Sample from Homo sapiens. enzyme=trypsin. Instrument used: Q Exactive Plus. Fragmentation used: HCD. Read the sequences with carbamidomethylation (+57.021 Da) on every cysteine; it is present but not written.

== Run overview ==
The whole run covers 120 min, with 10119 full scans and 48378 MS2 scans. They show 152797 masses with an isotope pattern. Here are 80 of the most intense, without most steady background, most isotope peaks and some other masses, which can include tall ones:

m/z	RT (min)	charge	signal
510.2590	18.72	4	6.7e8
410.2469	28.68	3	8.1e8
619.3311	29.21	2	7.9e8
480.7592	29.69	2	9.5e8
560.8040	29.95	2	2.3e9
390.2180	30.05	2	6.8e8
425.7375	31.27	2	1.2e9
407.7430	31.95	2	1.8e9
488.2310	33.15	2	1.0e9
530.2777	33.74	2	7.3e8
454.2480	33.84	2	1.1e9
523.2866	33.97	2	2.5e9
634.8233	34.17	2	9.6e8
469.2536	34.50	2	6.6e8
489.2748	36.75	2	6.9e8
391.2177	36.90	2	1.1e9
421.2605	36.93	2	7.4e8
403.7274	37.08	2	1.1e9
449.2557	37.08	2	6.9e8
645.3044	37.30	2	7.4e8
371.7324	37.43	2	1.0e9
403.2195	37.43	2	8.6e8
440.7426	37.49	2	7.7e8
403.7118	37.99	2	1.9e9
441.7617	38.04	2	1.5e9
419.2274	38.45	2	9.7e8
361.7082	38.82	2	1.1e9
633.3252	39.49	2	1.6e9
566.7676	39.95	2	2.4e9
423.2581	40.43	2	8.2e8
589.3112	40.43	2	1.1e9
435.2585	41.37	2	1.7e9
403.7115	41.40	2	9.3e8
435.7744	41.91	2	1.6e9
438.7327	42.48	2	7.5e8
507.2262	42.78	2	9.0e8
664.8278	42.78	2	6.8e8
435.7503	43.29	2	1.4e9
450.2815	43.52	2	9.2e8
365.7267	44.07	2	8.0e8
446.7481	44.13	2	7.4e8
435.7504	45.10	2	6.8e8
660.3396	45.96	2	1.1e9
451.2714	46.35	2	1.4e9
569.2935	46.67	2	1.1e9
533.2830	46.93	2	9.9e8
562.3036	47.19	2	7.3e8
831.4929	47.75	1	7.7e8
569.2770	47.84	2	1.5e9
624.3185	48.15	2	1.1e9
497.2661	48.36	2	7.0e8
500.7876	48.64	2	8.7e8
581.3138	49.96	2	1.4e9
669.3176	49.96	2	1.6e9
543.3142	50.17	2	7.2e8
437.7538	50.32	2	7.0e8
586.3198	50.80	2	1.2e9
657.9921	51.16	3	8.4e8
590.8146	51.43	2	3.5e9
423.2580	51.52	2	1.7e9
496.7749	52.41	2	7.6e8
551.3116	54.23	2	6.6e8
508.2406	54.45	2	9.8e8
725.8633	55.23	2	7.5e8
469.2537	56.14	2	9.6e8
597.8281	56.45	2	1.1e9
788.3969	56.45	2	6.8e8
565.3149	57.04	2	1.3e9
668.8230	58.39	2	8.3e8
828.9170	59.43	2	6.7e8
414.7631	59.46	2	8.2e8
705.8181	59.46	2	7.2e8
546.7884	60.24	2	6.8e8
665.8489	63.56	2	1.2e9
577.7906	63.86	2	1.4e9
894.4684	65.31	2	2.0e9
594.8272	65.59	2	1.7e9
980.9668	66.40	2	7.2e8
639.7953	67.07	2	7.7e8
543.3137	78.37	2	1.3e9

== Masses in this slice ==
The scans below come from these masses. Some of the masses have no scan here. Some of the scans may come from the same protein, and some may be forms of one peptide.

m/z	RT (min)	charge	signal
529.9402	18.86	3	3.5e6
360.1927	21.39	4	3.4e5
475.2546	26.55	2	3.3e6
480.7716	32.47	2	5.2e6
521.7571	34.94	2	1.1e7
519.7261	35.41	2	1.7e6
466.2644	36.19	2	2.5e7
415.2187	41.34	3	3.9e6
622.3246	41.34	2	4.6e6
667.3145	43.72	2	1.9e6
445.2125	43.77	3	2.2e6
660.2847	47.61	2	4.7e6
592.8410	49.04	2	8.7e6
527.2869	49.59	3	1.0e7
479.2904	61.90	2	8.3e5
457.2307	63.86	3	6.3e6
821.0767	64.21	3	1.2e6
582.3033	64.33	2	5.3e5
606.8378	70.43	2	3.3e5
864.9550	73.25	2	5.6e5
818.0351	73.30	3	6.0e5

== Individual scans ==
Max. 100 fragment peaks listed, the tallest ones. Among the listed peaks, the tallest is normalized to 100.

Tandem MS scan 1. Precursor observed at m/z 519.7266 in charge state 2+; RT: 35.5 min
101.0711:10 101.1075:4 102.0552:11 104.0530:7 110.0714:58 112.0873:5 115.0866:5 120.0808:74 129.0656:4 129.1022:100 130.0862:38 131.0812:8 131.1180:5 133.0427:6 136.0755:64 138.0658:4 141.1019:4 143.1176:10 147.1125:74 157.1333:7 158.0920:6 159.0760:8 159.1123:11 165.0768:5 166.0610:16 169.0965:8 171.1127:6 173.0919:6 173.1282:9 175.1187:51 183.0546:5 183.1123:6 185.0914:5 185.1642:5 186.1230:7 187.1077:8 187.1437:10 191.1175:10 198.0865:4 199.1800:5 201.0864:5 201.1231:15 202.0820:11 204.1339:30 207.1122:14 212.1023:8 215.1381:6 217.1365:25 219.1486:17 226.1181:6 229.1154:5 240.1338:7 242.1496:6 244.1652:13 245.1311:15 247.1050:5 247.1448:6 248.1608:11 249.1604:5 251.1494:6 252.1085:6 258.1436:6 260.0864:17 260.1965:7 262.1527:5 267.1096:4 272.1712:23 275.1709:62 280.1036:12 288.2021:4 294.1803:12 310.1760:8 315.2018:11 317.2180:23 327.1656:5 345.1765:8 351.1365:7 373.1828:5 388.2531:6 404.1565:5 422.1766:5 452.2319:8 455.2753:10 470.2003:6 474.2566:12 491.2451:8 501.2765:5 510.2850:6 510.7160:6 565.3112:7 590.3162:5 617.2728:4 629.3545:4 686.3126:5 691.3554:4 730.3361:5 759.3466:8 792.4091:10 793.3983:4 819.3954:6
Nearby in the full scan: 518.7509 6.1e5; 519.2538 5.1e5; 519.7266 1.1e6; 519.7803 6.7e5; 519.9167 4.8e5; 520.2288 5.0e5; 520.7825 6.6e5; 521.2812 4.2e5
Proposed sequence: [Formyl]-HNAAFCYK (prob. 0.90)
Protein: Sorbitol dehydrogenase (SORD, Q00796)
Interpreted peaks: imm K at 101.1075, imm H at 110.0714, imm F at 120.0808, y_1-H2O+ at 129.1022, y_1-NH3+ at 130.0862, imm C(cam) at 133.0427, imm Y at 136.0755, a_1+ at 138.0658, y_1+ at 147.1125, b_1+ at 166.0610, a_2+ at 252.1085, b_2+ at 280.1036, y_2+ at 310.1760, b_3+ at 351.1365, b_4+ at 422.1766, y_3+ at 470.2003, prec-H2O++ at 510.7160, y_4+ at 617.2728, y_6+ at 759.3466

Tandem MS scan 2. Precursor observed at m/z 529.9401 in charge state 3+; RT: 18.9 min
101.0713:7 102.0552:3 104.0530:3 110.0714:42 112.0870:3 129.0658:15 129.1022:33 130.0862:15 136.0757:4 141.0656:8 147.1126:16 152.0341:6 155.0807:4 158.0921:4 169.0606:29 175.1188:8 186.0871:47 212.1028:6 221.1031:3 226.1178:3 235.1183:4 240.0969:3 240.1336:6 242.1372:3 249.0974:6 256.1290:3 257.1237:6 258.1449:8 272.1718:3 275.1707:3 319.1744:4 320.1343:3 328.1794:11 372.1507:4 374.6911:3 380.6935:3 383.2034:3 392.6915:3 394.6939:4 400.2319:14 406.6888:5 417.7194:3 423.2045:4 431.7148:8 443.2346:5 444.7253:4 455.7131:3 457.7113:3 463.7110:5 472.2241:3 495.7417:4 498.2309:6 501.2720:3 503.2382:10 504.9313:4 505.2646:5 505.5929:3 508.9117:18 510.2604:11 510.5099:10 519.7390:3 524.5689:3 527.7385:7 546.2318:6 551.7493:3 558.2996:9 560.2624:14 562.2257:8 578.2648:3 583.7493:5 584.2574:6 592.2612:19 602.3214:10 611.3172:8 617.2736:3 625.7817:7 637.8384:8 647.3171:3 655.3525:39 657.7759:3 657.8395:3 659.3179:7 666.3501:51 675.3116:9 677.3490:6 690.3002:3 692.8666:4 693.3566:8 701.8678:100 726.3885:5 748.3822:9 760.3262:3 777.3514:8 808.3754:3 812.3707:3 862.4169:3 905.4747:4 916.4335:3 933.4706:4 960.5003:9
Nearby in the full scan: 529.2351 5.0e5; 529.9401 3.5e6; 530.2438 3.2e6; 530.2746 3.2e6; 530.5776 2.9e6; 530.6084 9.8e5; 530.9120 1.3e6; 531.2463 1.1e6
Proposed sequence: GQAGASRPHAPGTPAGR (prob. 0.99)
Protein: a variant or close relative of ATP-dependent RNA helicase DDX54 (DDX54, Q8TDD1)
Interpreted peaks: imm Q at 101.0713, imm H at 110.0714, imm R-NH3 at 112.0870, int AG at 129.0658, int PG at 155.0807, a_2+ at 158.0921, b_2-NH3+ at 169.0606, y_1+ at 175.1188, b_2+ at 186.0871, int APG at 226.1178, int PH at 235.1183, b_3-NH3+ at 240.0969, y_5-H2O++ at 242.1372, int PGT at 256.1290, b_3+ at 257.1237, y_7-H2O++ at 319.1744, y_7++ at 328.1794, y_4-NH3+ at 383.2034, y_4+ at 400.2319, b_9-NH3++ at 423.2045, b_9++ at 431.7148, y_5+ at 501.2720, y_6+ at 558.2996, y_12++ at 602.3214, y_13++ at 637.8384, y_7+ at 655.3525, y_14-NH3++ at 657.8395, y_14++ at 666.3501, y_15-H2O++ at 692.8666, y_15-NH3++ at 693.3566, y_15++ at 701.8678, y_8+ at 726.3885, a_10+ at 905.4747, b_10-NH3+ at 916.4335, b_10+ at 933.4706, y_10+ at 960.5003

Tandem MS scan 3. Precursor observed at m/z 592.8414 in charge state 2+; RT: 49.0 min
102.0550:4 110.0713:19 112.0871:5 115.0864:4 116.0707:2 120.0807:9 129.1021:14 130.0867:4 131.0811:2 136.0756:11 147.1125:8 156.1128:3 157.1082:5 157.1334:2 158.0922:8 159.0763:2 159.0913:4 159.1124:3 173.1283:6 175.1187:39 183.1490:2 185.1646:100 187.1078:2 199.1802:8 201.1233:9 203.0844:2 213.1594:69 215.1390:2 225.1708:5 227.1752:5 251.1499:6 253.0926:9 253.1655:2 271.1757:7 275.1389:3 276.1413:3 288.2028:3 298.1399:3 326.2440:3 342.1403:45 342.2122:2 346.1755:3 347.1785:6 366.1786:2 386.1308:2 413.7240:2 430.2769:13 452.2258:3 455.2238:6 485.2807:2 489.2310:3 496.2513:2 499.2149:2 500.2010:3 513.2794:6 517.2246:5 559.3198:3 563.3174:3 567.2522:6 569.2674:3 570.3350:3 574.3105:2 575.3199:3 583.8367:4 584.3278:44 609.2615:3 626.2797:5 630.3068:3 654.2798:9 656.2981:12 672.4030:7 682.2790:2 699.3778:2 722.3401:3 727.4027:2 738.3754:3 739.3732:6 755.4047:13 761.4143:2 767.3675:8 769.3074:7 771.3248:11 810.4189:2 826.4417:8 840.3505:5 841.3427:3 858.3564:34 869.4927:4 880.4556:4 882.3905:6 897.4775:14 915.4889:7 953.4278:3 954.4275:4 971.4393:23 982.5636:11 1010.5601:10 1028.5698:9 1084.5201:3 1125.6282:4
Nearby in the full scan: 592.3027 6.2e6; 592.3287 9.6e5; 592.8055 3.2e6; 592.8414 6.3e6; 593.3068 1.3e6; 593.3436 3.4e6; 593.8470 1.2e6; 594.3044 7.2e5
Proposed sequence: RLNEIEAALR (prob. 0.99)
Protein: [F-actin]-monooxygenase MICAL1 (MICAL1, Q8TDZ2)
Interpreted peaks: imm E at 102.0550, imm R-NH3 at 112.0871, y_1-H2O+ at 157.1082, y_1-NH3+ at 158.0922, y_1+ at 175.1187, b_2-NH3+ at 253.1655, y_2-NH3+ at 271.1757, y_2+ at 288.2028, y_3-NH3+ at 342.2122, b_7++ at 413.7240, y_4+ at 430.2769, a_4+ at 485.2807, b_4-NH3+ at 496.2513, b_4+ at 513.2794, y_5+ at 559.3198, prec-H2O++ at 583.8367, prec-NH3++ at 584.3278, y_6+ at 672.4030, b_6-NH3+ at 738.3754, b_6+ at 755.4047, b_7+ at 826.4417, b_8-NH3+ at 880.4556, b_8+ at 897.4775, y_8+ at 915.4889, a_9+ at 982.5636, b_9+ at 1010.5601, y_9+ at 1028.5698

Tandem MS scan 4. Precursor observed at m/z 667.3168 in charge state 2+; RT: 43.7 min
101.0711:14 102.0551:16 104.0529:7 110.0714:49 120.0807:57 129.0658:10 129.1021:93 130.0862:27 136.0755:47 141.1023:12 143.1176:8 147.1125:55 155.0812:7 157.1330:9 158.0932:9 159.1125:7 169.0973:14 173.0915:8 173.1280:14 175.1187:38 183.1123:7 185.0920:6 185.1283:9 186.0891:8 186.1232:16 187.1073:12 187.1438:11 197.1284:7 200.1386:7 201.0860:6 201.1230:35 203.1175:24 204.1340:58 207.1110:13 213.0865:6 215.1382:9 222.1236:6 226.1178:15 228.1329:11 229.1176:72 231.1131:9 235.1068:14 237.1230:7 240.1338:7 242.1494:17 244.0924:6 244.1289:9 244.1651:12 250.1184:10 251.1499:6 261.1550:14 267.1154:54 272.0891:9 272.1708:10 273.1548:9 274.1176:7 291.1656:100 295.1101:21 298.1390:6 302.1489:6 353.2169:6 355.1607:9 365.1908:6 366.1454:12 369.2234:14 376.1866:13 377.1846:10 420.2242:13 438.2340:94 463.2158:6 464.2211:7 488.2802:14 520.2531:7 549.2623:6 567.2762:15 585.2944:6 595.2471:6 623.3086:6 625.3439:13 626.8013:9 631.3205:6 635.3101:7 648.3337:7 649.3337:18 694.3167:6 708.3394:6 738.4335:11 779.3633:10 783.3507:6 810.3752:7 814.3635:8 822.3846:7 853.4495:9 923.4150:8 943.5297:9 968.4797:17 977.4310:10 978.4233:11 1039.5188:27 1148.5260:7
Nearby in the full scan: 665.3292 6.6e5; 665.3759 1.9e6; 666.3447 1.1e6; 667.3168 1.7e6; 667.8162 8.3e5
Proposed sequence: M[Oxidation]FADDLHNLNK (prob. 0.99)
Protein: Large ribosomal subunit protein mL51 (MRPL51, Q4U2R6)
Interpreted peaks: imm M at 104.0529, imm H at 110.0714, imm F at 120.0807, y_1-H2O+ at 129.1021, y_1-NH3+ at 130.0862, y_1+ at 147.1125, b_2-CH4SO+ at 231.1131, y_2-NH3+ at 244.1289, y_2+ at 261.1550, a_2+ at 267.1154, b_2+ at 295.1101, b_3-CH4SO+ at 302.1489, int LHN at 365.1908, b_3+ at 366.1454, y_4+ at 488.2802, y_9++ at 520.2531, y_5+ at 625.3439, prec-CH4SO++ at 635.3101, y_6+ at 738.4335, y_7+ at 853.4495, y_8+ at 968.4797, y_9+ at 1039.5188

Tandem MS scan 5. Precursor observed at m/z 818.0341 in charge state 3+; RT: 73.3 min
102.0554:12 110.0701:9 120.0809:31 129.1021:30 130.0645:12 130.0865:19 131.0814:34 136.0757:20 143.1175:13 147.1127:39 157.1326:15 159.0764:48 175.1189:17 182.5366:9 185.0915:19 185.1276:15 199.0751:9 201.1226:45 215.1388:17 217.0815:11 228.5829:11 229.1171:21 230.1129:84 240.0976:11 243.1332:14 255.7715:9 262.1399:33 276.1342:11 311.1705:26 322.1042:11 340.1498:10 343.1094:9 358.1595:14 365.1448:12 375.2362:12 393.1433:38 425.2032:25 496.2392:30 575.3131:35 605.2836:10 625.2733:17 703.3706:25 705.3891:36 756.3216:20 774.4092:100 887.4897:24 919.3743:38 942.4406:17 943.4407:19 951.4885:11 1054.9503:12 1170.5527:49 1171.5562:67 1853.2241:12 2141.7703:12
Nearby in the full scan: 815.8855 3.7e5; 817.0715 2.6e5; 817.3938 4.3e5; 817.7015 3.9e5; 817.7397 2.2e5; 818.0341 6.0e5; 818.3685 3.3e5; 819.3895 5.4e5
Proposed sequence: SAALEEVLDKDDM[Oxidation]VYMEAYDK with an M+1 precursor (prob. 0.99)
Protein: Exportin-4 (XPO4, Q9C0E2)
Interpreted peaks: imm E at 102.0554, y_1-H2O+ at 129.1021, y_1-NH3+ at 130.0865, a_2+ at 131.0814, imm Y at 136.0757, y_1+ at 147.1127, b_2+ at 159.0764, b_3+ at 230.1129, y_2+ at 262.1399, int EEV-H2O at 340.1498, int EEV at 358.1595, y_3+ at 425.2032, y_4+ at 496.2392, y_5+ at 625.2733, y_6+ at 756.3216, y_7+ at 919.3743, y_17++ at 1054.9503

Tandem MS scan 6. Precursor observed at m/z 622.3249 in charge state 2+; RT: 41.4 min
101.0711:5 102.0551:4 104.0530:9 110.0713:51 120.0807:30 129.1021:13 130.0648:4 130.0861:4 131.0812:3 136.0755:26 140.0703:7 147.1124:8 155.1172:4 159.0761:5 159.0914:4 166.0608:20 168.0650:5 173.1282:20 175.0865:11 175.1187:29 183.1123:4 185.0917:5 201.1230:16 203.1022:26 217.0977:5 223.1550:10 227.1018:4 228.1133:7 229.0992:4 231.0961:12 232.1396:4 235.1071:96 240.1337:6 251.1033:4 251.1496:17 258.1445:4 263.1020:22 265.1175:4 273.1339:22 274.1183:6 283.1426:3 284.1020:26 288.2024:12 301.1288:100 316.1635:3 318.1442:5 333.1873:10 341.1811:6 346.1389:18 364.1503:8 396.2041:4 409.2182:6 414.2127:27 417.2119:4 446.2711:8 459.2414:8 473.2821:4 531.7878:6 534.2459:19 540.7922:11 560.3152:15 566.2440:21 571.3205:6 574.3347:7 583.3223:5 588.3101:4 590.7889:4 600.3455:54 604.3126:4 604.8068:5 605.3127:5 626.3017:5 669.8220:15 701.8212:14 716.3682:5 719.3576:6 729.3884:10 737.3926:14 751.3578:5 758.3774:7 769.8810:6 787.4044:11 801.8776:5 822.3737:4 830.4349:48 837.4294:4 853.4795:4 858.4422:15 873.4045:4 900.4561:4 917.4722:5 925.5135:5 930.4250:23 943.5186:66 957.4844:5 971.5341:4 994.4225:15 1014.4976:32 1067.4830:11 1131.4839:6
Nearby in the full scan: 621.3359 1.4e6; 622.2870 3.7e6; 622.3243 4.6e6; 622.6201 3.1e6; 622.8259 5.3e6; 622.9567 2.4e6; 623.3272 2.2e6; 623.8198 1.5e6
Proposed sequence: YHLTEPGLASR (prob. 0.99)
Protein: Sphingomyelin phosphodiesterase 4 (SMPD4, Q9NXE4)
Interpreted peaks: imm E at 102.0551, imm H at 110.0713, imm Y at 136.0755, y_1+ at 175.1187, a_2+ at 273.1339, b_2+ at 301.1288, y_3-NH3+ at 316.1635, y_3+ at 333.1873, b_3-H2O+ at 396.2041, b_3+ at 414.2127, y_4+ at 446.2711, y_10-H2O++ at 531.7878, y_10++ at 540.7922, y_6-NH3+ at 583.3223, y_6+ at 600.3455, y_7+ at 729.3884, y_8+ at 830.4349, y_9-H2O+ at 925.5135, y_9+ at 943.5186

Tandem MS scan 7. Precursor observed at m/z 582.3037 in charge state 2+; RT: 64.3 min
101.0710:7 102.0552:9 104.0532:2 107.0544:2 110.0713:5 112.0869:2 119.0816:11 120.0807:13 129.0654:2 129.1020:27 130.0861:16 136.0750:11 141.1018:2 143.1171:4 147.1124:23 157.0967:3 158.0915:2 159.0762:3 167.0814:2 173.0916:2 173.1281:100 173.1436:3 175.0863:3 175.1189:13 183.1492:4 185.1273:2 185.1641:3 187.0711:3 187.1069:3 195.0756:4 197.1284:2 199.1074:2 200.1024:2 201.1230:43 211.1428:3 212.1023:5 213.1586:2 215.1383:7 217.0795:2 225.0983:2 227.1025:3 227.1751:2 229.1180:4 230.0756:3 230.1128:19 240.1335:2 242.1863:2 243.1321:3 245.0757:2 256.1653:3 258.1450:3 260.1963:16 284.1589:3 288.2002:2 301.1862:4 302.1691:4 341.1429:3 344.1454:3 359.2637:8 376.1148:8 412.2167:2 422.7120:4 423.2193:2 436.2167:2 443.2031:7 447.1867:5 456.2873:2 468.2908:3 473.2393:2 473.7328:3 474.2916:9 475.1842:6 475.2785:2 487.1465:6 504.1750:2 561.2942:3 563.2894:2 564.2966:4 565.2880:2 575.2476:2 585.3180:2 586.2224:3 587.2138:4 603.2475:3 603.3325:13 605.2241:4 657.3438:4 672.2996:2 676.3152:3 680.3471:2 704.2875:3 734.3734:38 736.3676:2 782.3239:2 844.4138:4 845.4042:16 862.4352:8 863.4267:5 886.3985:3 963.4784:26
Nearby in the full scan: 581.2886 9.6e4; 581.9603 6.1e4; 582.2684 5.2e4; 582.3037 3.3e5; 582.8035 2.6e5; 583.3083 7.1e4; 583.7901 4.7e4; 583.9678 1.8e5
Proposed sequence: SLTQMEDVLK (prob. 0.99)
Protein: Protein Mis18-alpha (MIS18A, Q9NYP9)
Interpreted peaks: imm Q at 101.0710, imm E at 102.0552, imm M at 104.0532, y_1-H2O+ at 129.1020, y_1-NH3+ at 130.0861, y_1+ at 147.1124, a_2+ at 173.1281, int VL-CO at 185.1641, int LT-H2O at 197.1284, b_2+ at 201.1230, int TQ-H2O at 212.1023, int VL at 213.1586, int LT at 215.1383, int ED-CO at 217.0795, int TQ at 230.1128, y_2-H2O+ at 242.1863, int ED at 245.0757, y_2+ at 260.1963, b_3-H2O+ at 284.1589, b_3+ at 302.1691, int EDV at 344.1454, y_3+ at 359.2637, int MED at 376.1148, b_4-H2O+ at 412.2167, y_7-H2O++ at 422.7120, y_8-H2O++ at 473.2393, y_8-NH3++ at 473.7328, y_4+ at 474.2916, int MEDV at 475.1842, int QMED at 504.1750, y_5-H2O+ at 585.3180, y_5+ at 603.3325, b_6-H2O+ at 672.2996, y_6+ at 734.3734, y_7-H2O+ at 844.4138, y_7-NH3+ at 845.4042, y_7+ at 862.4352, b_8-H2O+ at 886.3985, y_8+ at 963.4784

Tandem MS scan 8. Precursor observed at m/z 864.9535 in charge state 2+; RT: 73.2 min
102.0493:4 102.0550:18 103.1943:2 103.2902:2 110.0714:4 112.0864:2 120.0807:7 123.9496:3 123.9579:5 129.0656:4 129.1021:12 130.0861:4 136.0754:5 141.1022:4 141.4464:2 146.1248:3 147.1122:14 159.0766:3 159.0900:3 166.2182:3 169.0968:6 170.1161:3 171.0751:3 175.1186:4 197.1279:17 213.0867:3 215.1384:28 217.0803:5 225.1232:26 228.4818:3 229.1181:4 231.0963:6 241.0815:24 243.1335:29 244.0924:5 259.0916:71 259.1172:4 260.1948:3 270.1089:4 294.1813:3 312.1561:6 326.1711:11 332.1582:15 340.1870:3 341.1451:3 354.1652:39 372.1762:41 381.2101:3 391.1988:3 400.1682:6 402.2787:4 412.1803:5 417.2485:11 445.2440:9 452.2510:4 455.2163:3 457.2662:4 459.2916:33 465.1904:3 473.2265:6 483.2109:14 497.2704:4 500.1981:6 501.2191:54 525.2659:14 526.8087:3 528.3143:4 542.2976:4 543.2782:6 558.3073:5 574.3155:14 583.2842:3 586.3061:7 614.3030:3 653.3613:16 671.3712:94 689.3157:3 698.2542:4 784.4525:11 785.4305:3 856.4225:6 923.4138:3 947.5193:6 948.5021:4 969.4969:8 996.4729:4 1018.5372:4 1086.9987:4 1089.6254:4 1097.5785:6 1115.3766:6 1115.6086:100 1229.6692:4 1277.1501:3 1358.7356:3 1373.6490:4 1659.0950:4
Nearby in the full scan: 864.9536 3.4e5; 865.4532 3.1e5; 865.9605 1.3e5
Proposed sequence: EIEEIPAYLPN[Deamidated]GAALK (prob. 0.99)
Protein: Lysine-specific demethylase 5B (KDM5B, Q9UGL1)
Interpreted peaks: a_1+ at 102.0550, int GA at 129.0656, y_1-H2O+ at 129.1021, y_1-NH3+ at 130.0861, imm Y at 136.0754, int PA-CO at 141.1022, y_1+ at 147.1122, int PA at 169.0968, int PN[Deamidated] at 213.0867, a_2+ at 215.1384, b_2-H2O+ at 225.1232, int EE-CO at 231.0963, int EE-H2O at 241.0815, b_2+ at 243.1335, int N[Deamidated]GA at 244.0924, int EE at 259.0916, y_2+ at 260.1948, int PN[Deamidated]G at 270.1089, int LPN[Deamidated] at 326.1711, int PAY at 332.1582, int EIP at 340.1870, int PN[Deamidated]GA at 341.1451, b_3-H2O+ at 354.1652, b_3+ at 372.1762, int PN[Deamidated]GAA at 412.1803, int IPAY at 445.2440, y_5+ at 459.2916, a_4+ at 473.2265, b_4-H2O+ at 483.2109, b_4+ at 501.2191, int PN[Deamidated]GAAL at 525.2659, int PAYLP at 542.2976, y_11++ at 558.3073, y_6+ at 574.3155, a_5+ at 586.3061, b_5+ at 614.3030, y_7+ at 671.3712, y_8+ at 784.4525, y_9+ at 947.5193, y_11+ at 1115.6086

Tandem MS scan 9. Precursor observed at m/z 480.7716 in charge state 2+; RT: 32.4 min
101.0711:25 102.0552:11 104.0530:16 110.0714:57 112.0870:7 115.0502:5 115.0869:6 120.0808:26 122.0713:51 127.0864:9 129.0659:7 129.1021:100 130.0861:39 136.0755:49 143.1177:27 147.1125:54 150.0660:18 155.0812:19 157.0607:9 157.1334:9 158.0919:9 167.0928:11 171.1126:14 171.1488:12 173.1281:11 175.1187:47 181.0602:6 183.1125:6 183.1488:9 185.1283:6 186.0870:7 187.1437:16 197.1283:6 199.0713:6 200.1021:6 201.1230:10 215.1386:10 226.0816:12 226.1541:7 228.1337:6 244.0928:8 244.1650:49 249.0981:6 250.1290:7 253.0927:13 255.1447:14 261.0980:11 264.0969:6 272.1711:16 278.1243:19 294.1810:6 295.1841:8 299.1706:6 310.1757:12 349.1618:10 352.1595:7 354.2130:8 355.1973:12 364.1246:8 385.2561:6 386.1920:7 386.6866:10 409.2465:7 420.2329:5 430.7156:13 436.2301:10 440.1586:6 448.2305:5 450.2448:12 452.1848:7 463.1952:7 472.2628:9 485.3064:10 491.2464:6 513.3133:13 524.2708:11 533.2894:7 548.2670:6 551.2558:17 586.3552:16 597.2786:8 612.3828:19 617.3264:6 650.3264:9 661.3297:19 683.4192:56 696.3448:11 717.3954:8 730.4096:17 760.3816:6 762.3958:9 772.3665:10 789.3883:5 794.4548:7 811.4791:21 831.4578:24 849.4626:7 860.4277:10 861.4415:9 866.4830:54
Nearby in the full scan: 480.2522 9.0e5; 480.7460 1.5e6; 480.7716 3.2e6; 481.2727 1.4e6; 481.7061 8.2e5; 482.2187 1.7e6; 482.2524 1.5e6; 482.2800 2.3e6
Proposed sequence: HQT[Dehydrated]VQLPR (prob. 0.40)
Protein: Polypyrimidine tract-binding protein 2 (PTBP2, Q9UKA9), if the peptide is right
Interpreted peaks: imm Q at 101.0711, imm H at 110.0714, imm R-NH3 at 112.0870, y_1-NH3+ at 158.0919, y_1+ at 175.1187, b_2-NH3+ at 249.0981, y_2-NH3+ at 255.1447, y_2+ at 272.1711, b_3+ at 349.1618, y_3+ at 385.2561, a_4+ at 420.2329, b_4+ at 448.2305, prec-NH3++ at 472.2628, y_4+ at 513.3133, y_5+ at 612.3828

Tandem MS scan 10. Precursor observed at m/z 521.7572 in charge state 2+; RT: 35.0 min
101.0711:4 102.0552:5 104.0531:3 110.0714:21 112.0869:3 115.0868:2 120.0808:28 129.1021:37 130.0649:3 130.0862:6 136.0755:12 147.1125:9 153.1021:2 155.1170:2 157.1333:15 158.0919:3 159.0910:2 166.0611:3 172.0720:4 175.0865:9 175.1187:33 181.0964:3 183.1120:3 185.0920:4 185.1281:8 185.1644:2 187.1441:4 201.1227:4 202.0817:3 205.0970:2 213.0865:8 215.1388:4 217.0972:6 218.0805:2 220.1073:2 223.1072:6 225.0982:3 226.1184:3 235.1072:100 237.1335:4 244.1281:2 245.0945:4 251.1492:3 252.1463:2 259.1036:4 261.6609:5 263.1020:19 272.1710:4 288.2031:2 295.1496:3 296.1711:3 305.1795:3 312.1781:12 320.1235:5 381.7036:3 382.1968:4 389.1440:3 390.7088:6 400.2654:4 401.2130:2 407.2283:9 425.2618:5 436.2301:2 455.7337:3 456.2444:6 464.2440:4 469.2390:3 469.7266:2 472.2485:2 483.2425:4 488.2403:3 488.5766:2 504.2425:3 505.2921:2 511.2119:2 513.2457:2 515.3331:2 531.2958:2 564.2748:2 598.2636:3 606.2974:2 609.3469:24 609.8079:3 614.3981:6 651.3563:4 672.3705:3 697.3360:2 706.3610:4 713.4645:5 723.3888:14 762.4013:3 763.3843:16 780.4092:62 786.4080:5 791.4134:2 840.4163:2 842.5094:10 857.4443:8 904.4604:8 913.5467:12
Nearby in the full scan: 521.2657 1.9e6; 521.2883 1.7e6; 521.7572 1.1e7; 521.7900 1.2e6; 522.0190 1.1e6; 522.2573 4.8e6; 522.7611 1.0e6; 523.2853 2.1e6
Proposed sequence: DFGNSPLHR (prob. 0.99)
Protein: Polypyrimidine tract-binding protein 2 (PTBP2, Q9UKA9)
Interpreted peaks: imm H at 110.0714, imm R-NH3 at 112.0869, imm F at 120.0808, y_1-NH3+ at 158.0919, int GN at 172.0720, y_1+ at 175.1187, int SP at 185.0920, int NS at 202.0817, int FG at 205.0970, a_2+ at 235.1072, b_2-H2O+ at 245.0945, int LH at 251.1492, int GNS at 259.1036, y_4++ at 261.6609, b_2+ at 263.1020, y_2-NH3+ at 295.1496, y_5-H2O++ at 296.1711, y_5++ at 305.1795, y_2+ at 312.1781, b_3+ at 320.1235, y_7-H2O++ at 381.7036, y_7-NH3++ at 382.1968, y_7++ at 390.7088, y_3+ at 425.2618, y_8-NH3++ at 455.7337, y_8++ at 464.2440, y_4-NH3+ at 505.2921, prec-NH3++ at 513.2457, y_5+ at 609.3469, y_6-NH3+ at 706.3610, y_6+ at 723.3888, y_7-H2O+ at 762.4013, y_7-NH3+ at 763.3843, y_7+ at 780.4092
Probably mixed in: KAEVVQVIR (2+, m/z 521.32): y_2+ at 288.2031, y_4+ at 515.3331, y_5+ at 614.3981, y_6+ at 713.4645, y_7+ at 842.5094, y_8+ at 913.5467

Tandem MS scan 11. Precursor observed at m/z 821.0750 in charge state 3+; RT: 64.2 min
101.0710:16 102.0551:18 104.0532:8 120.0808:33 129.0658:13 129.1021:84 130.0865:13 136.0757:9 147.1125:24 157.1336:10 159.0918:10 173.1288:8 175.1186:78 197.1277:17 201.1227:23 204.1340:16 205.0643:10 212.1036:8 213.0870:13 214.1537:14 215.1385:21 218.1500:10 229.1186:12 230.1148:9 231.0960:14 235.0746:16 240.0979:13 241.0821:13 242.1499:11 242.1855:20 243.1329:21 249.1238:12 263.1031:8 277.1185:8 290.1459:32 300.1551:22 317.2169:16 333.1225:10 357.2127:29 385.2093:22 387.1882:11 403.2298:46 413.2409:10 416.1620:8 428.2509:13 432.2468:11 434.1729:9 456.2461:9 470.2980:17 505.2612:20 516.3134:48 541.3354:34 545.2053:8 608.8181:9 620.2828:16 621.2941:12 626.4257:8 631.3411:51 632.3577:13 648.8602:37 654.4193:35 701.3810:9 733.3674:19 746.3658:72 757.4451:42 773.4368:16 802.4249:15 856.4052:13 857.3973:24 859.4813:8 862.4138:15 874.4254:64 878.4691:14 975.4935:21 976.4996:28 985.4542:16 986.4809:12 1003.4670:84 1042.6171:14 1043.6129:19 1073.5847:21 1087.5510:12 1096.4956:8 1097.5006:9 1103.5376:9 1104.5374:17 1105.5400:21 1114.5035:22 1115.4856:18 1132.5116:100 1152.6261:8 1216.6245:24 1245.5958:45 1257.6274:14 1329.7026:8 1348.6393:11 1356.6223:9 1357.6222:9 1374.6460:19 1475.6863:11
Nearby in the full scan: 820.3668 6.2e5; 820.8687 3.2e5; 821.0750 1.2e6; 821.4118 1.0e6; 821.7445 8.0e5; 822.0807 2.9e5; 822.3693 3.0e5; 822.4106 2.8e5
Proposed sequence: LKDIALGM[Oxidation]QTEIEEQDDILDR (prob. 0.99)
Protein: Synaptosomal-associated protein 29 (SNAP29, O95721)
Interpreted peaks: imm Q at 101.0710, imm E at 102.0551, imm M at 104.0532, y_1+ at 175.1186, int DI-CO at 201.1227, int GM[Oxidation] at 205.0643, int QT-H2O at 212.1036, int TE-H2O at 213.0870, int EI-CO at 215.1385, int DI at 229.1186, int QT at 230.1148, int TE at 231.0960, int ALG at 242.1499, b_2+ at 242.1855, int EI at 243.1329, y_2+ at 290.1459, int DIA at 300.1551, int GM[Oxidation]Q at 333.1225, b_3+ at 357.2127, y_3+ at 403.2298, int DIAL at 413.2409, int KDIA at 428.2509, int GM[Oxidation]QT at 434.1729, b_4+ at 470.2980, y_4+ at 516.3134, b_5+ at 541.3354, b_11++ at 608.8181, a_6+ at 626.4257, y_5+ at 631.3411, b_6+ at 654.4193, y_6+ at 746.3658, y_7-NH3+ at 857.3973, y_7+ at 874.4254, y_8-H2O+ at 985.4542, y_8+ at 1003.4670, y_9-H2O+ at 1114.5035, y_9-NH3+ at 1115.4856, y_9+ at 1132.5116, b_11-CH4SO+ at 1152.6261, b_11+ at 1216.6245, y_10+ at 1245.5958, b_12+ at 1329.7026, y_11-H2O+ at 1356.6223, y_11-NH3+ at 1357.6222, y_11+ at 1374.6460, y_12+ at 1475.6863

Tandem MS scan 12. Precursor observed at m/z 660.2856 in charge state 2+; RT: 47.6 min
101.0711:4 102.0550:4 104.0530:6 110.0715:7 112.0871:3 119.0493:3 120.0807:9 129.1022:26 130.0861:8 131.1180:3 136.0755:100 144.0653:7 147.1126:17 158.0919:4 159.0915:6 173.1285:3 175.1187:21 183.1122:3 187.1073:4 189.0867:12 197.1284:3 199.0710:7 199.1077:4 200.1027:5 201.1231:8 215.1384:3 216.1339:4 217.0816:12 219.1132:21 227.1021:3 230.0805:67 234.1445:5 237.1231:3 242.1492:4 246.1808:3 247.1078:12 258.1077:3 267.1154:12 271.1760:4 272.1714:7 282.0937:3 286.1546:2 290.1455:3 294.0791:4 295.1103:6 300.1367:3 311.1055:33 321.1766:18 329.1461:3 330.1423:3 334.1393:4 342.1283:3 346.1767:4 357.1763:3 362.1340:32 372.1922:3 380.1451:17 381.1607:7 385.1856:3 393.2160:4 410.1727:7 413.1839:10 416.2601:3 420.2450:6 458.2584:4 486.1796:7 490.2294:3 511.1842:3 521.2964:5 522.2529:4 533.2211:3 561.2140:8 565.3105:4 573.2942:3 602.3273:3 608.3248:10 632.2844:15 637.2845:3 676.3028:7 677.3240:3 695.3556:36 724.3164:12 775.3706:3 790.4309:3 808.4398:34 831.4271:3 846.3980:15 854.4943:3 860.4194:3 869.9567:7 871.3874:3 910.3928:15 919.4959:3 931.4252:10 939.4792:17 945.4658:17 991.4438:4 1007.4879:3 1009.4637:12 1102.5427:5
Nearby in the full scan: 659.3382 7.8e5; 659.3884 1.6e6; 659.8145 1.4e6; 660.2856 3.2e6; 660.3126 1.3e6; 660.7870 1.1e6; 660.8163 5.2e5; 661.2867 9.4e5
Proposed sequence: YM[Oxidation]VWSDEM[Oxidation]VK (prob. 0.99)
Protein: GDP-fucose protein O-fucosyltransferase 1 (POFUT1, Q9H488)
Interpreted peaks: imm E at 102.0550, imm M at 104.0530, y_1-H2O+ at 129.1022, y_1-NH3+ at 130.0861, imm Y at 136.0755, y_1+ at 147.1126, imm W at 159.0915, y_2+ at 246.1808, b_2-CH4SO+ at 247.1078, b_2+ at 311.1055, b_3-CH4SO+ at 346.1767, y_3+ at 393.2160, b_3+ at 410.1727, y_4-CH4SO+ at 458.2584, y_4+ at 522.2529, y_5+ at 637.2845, y_6+ at 724.3164, y_7-CH4SO+ at 846.3980, y_7+ at 910.3928, y_8-CH4SO+ at 945.4658, y_8-H2O+ at 991.4438, y_8+ at 1009.4637

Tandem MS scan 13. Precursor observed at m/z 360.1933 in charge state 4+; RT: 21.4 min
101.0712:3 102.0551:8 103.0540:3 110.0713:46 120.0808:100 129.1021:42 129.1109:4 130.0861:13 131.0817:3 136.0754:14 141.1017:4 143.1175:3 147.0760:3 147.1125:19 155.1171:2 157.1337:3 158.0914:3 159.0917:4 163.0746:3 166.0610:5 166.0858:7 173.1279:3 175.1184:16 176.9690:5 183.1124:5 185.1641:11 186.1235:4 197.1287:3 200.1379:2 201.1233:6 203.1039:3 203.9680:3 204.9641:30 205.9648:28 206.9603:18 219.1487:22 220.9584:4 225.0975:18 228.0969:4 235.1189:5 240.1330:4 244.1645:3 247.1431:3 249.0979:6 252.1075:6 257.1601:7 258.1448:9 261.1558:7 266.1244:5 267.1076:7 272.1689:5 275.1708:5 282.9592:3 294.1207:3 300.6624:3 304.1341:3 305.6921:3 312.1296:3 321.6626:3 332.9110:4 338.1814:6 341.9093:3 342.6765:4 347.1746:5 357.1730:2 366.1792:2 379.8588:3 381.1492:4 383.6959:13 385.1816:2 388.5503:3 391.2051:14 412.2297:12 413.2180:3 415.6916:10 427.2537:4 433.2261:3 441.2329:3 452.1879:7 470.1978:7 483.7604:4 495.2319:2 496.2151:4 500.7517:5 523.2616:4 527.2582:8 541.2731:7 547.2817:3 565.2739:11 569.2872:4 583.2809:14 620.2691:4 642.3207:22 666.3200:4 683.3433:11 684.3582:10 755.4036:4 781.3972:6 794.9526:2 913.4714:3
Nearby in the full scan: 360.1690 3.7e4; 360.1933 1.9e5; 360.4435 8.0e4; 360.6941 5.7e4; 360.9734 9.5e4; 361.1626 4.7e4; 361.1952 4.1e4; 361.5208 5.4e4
Proposed sequence: VLSHSSALTEHQK with an M+1 precursor (prob. 0.99)
Protein: Zinc finger protein 483 (ZNF483, Q8TF39)
Interpreted peaks: imm Q at 101.0712, imm E at 102.0551, imm H at 110.0713, y_1-H2O+ at 129.1021, y_1-NH3+ at 130.0861, y_1+ at 147.1125, a_2+ at 185.1641, y_2-H2O+ at 257.1601, y_2-NH3+ at 258.1448, y_2+ at 275.1708, int SHS-H2O at 294.1207, int SHS at 312.1296, y_5++ at 321.6626, int LSH at 338.1814, y_10+++ at 379.8588, y_3+ at 412.2297, int TEHQ at 496.2151, y_9++ at 500.7517, y_4-H2O+ at 523.2616, y_4+ at 541.2731, y_10++ at 569.2872, y_5+ at 642.3207, y_6+ at 755.4036, y_8+ at 913.4714

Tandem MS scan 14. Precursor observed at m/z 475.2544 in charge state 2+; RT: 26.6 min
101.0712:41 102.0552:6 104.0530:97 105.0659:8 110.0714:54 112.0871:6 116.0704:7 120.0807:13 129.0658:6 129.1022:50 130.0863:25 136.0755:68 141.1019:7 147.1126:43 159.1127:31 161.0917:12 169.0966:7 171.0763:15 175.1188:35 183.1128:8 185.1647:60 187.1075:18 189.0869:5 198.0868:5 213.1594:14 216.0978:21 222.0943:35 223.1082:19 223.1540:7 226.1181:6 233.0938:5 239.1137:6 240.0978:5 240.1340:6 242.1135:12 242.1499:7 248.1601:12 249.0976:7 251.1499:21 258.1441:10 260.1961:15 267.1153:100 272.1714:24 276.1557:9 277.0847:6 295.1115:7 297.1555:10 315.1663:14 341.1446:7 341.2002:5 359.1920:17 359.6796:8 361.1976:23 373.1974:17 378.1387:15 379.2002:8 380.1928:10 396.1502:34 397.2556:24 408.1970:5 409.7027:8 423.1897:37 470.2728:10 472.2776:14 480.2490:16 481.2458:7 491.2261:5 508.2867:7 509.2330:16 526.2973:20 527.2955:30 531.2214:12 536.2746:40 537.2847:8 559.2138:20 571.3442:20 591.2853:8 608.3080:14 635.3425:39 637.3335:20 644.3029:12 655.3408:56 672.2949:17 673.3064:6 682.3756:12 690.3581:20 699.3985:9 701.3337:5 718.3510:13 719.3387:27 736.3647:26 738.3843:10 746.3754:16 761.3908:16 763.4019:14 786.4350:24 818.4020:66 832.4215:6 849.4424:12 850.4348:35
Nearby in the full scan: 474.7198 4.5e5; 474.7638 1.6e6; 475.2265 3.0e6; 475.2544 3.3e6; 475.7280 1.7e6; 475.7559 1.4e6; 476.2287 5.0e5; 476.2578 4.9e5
Proposed sequence: VSQVIM[Oxidation]EK (prob. 0.99)
Protein: PC4 and SFRS1-interacting protein (PSIP1, O75475)
Interpreted peaks: imm Q at 101.0712, imm E at 102.0552, imm M at 104.0530, y_1-H2O+ at 129.1022, y_1-NH3+ at 130.0863, y_1+ at 147.1126, a_2+ at 159.1127, b_2-H2O+ at 169.0966, b_2+ at 187.1075, y_2-H2O+ at 258.1441, y_2+ at 276.1557, b_3-H2O+ at 297.1555, b_3+ at 315.1663, y_3-CH4SO+ at 359.1920, y_6-H2O++ at 373.1974, y_3+ at 423.1897, y_4-CH4SO+ at 472.2776, y_4+ at 536.2746, y_5-CH4SO+ at 571.3442, y_5+ at 635.3425, y_6-CH4SO+ at 699.3985, y_6-NH3+ at 746.3754, y_6+ at 763.4019, y_7-CH4SO+ at 786.4350, y_7-H2O+ at 832.4215, y_7+ at 850.4348

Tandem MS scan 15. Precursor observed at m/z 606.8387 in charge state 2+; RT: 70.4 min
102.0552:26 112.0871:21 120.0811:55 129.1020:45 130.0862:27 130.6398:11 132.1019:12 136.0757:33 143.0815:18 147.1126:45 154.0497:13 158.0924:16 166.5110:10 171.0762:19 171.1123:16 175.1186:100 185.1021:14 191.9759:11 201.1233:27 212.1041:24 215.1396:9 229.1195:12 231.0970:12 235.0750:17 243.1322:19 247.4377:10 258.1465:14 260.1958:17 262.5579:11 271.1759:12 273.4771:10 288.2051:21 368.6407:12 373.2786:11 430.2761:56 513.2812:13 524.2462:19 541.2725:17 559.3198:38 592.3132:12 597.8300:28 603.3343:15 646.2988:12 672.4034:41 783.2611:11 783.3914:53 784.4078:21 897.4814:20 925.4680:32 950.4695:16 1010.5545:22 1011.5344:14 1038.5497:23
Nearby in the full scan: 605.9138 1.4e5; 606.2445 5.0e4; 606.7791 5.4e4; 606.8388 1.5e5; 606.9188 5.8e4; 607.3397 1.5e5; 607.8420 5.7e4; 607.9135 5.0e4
Relative to scan 3, the neutral mass is about 27.99 Da heavier. Recurring here: scan 3's y_1+, y_2+, y_4+, y_5+ and y_6+. Moved by the same mass: scan 3's b_4+ to 541.2725, b_6+ to 783.3914, b_8+ to 925.4680, b_9+ to 1038.5497.
Proposed sequence: [Formyl]-RLNEIEAALR (prob. 0.90)
Protein: [F-actin]-monooxygenase MICAL1 (MICAL1, Q8TDZ2)
Interpreted peaks: imm E at 102.0552, imm R-NH3 at 112.0871, int AA at 143.0815, y_1-NH3+ at 158.0924, y_1+ at 175.1186, b_1+ at 185.1021, int EI-CO at 215.1396, int EI at 243.1322, y_2-NH3+ at 271.1759, y_2+ at 288.2051, y_4+ at 430.2761, b_4-NH3+ at 524.2462, b_4+ at 541.2725, y_5+ at 559.3198, prec-H2O++ at 597.8300, y_6+ at 672.4034, b_6+ at 783.3914, y_7-NH3+ at 784.4078, y_8-H2O+ at 897.4814, b_8+ at 925.4680, y_9-H2O+ at 1010.5545, y_9-NH3+ at 1011.5344, b_9+ at 1038.5497

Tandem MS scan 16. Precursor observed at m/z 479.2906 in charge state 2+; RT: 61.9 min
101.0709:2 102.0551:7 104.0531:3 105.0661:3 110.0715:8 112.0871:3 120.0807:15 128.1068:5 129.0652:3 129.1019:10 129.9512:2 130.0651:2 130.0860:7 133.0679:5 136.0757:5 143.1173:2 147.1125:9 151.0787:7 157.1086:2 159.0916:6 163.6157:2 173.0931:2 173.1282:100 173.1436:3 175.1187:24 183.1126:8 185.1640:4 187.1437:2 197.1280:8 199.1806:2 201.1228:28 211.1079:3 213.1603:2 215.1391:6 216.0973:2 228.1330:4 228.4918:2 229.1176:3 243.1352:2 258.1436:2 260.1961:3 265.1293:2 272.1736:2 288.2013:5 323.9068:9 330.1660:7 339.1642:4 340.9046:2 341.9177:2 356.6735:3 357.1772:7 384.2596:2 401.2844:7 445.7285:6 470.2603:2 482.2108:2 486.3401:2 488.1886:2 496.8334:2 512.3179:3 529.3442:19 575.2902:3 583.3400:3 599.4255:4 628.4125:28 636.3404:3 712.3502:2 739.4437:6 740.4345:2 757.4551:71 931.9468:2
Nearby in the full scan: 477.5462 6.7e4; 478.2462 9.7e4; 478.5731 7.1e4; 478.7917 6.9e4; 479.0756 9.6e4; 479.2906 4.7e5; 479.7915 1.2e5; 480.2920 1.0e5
Proposed sequence: SIEVQLLR (prob. 0.99)
Protein: Serine/threonine-protein kinase SMG1 (SMG1, Q96Q15)
Interpreted peaks: imm Q at 101.0709, imm E at 102.0551, imm R-NH3 at 112.0871, y_1-H2O+ at 157.1086, a_2+ at 173.1282, y_1+ at 175.1187, b_2-H2O+ at 183.1126, b_2+ at 201.1228, int EV-H2O at 211.1079, int IE-CO at 215.1391, int VQ at 228.1330, int EV at 229.1176, int IE at 243.1352, y_2+ at 288.2013, b_3+ at 330.1660, int EVQ-H2O at 339.1642, int EVQ at 357.1772, y_3-NH3+ at 384.2596, y_3+ at 401.2844, int IEVQ at 470.2603, y_4-NH3+ at 512.3179, y_4+ at 529.3442, y_5+ at 628.4125, y_6-H2O+ at 739.4437, y_6-NH3+ at 740.4345, y_6+ at 757.4551

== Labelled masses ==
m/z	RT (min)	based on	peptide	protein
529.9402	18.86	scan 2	GQAGASRPHAPGTPAGR	a variant or close relative of DDX54
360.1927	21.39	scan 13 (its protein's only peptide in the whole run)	VLSHSSALTEHQK with an M+1 precursor	ZNF483 (rests on one peptide)
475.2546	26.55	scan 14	VSQVIM[Oxidation]EK	PSIP1
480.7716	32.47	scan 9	HQT[Dehydrated]VQLPR (only a guess)	PTBP2, if the peptide is right
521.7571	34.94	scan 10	DFGNSPLHR	PTBP2
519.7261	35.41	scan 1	[Formyl]-HNAAFCYK	SORD
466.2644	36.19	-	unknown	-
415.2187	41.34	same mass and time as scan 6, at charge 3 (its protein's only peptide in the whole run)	YHLTEPGLASR	SMPD4 (rests on one peptide)
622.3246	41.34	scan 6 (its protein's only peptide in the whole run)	YHLTEPGLASR	SMPD4 (rests on one peptide)
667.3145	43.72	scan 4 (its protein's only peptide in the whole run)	M[Oxidation]FADDLHNLNK	MRPL51 (rests on one peptide)
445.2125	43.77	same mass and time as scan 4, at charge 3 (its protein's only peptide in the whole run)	M[Oxidation]FADDLHNLNK	MRPL51 (rests on one peptide)
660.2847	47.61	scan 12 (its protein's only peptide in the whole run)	YM[Oxidation]VWSDEM[Oxidation]VK	POFUT1 (rests on one peptide)
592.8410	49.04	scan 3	RLNEIEAALR	MICAL1
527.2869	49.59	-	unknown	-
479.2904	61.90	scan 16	SIEVQLLR	SMG1
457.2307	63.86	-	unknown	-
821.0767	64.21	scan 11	LKDIALGM[Oxidation]QTEIEEQDDILDR	SNAP29
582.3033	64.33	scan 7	SLTQMEDVLK	MIS18A
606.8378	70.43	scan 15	[Formyl]-RLNEIEAALR	MICAL1
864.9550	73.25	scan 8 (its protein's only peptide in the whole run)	EIEEIPAYLPN[Deamidated]GAALK	KDM5B (rests on one peptide)
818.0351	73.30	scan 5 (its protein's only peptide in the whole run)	SAALEEVLDKDDM[Oxidation]VYMEAYDK with an M+1 precursor	XPO4 (rests on one peptide)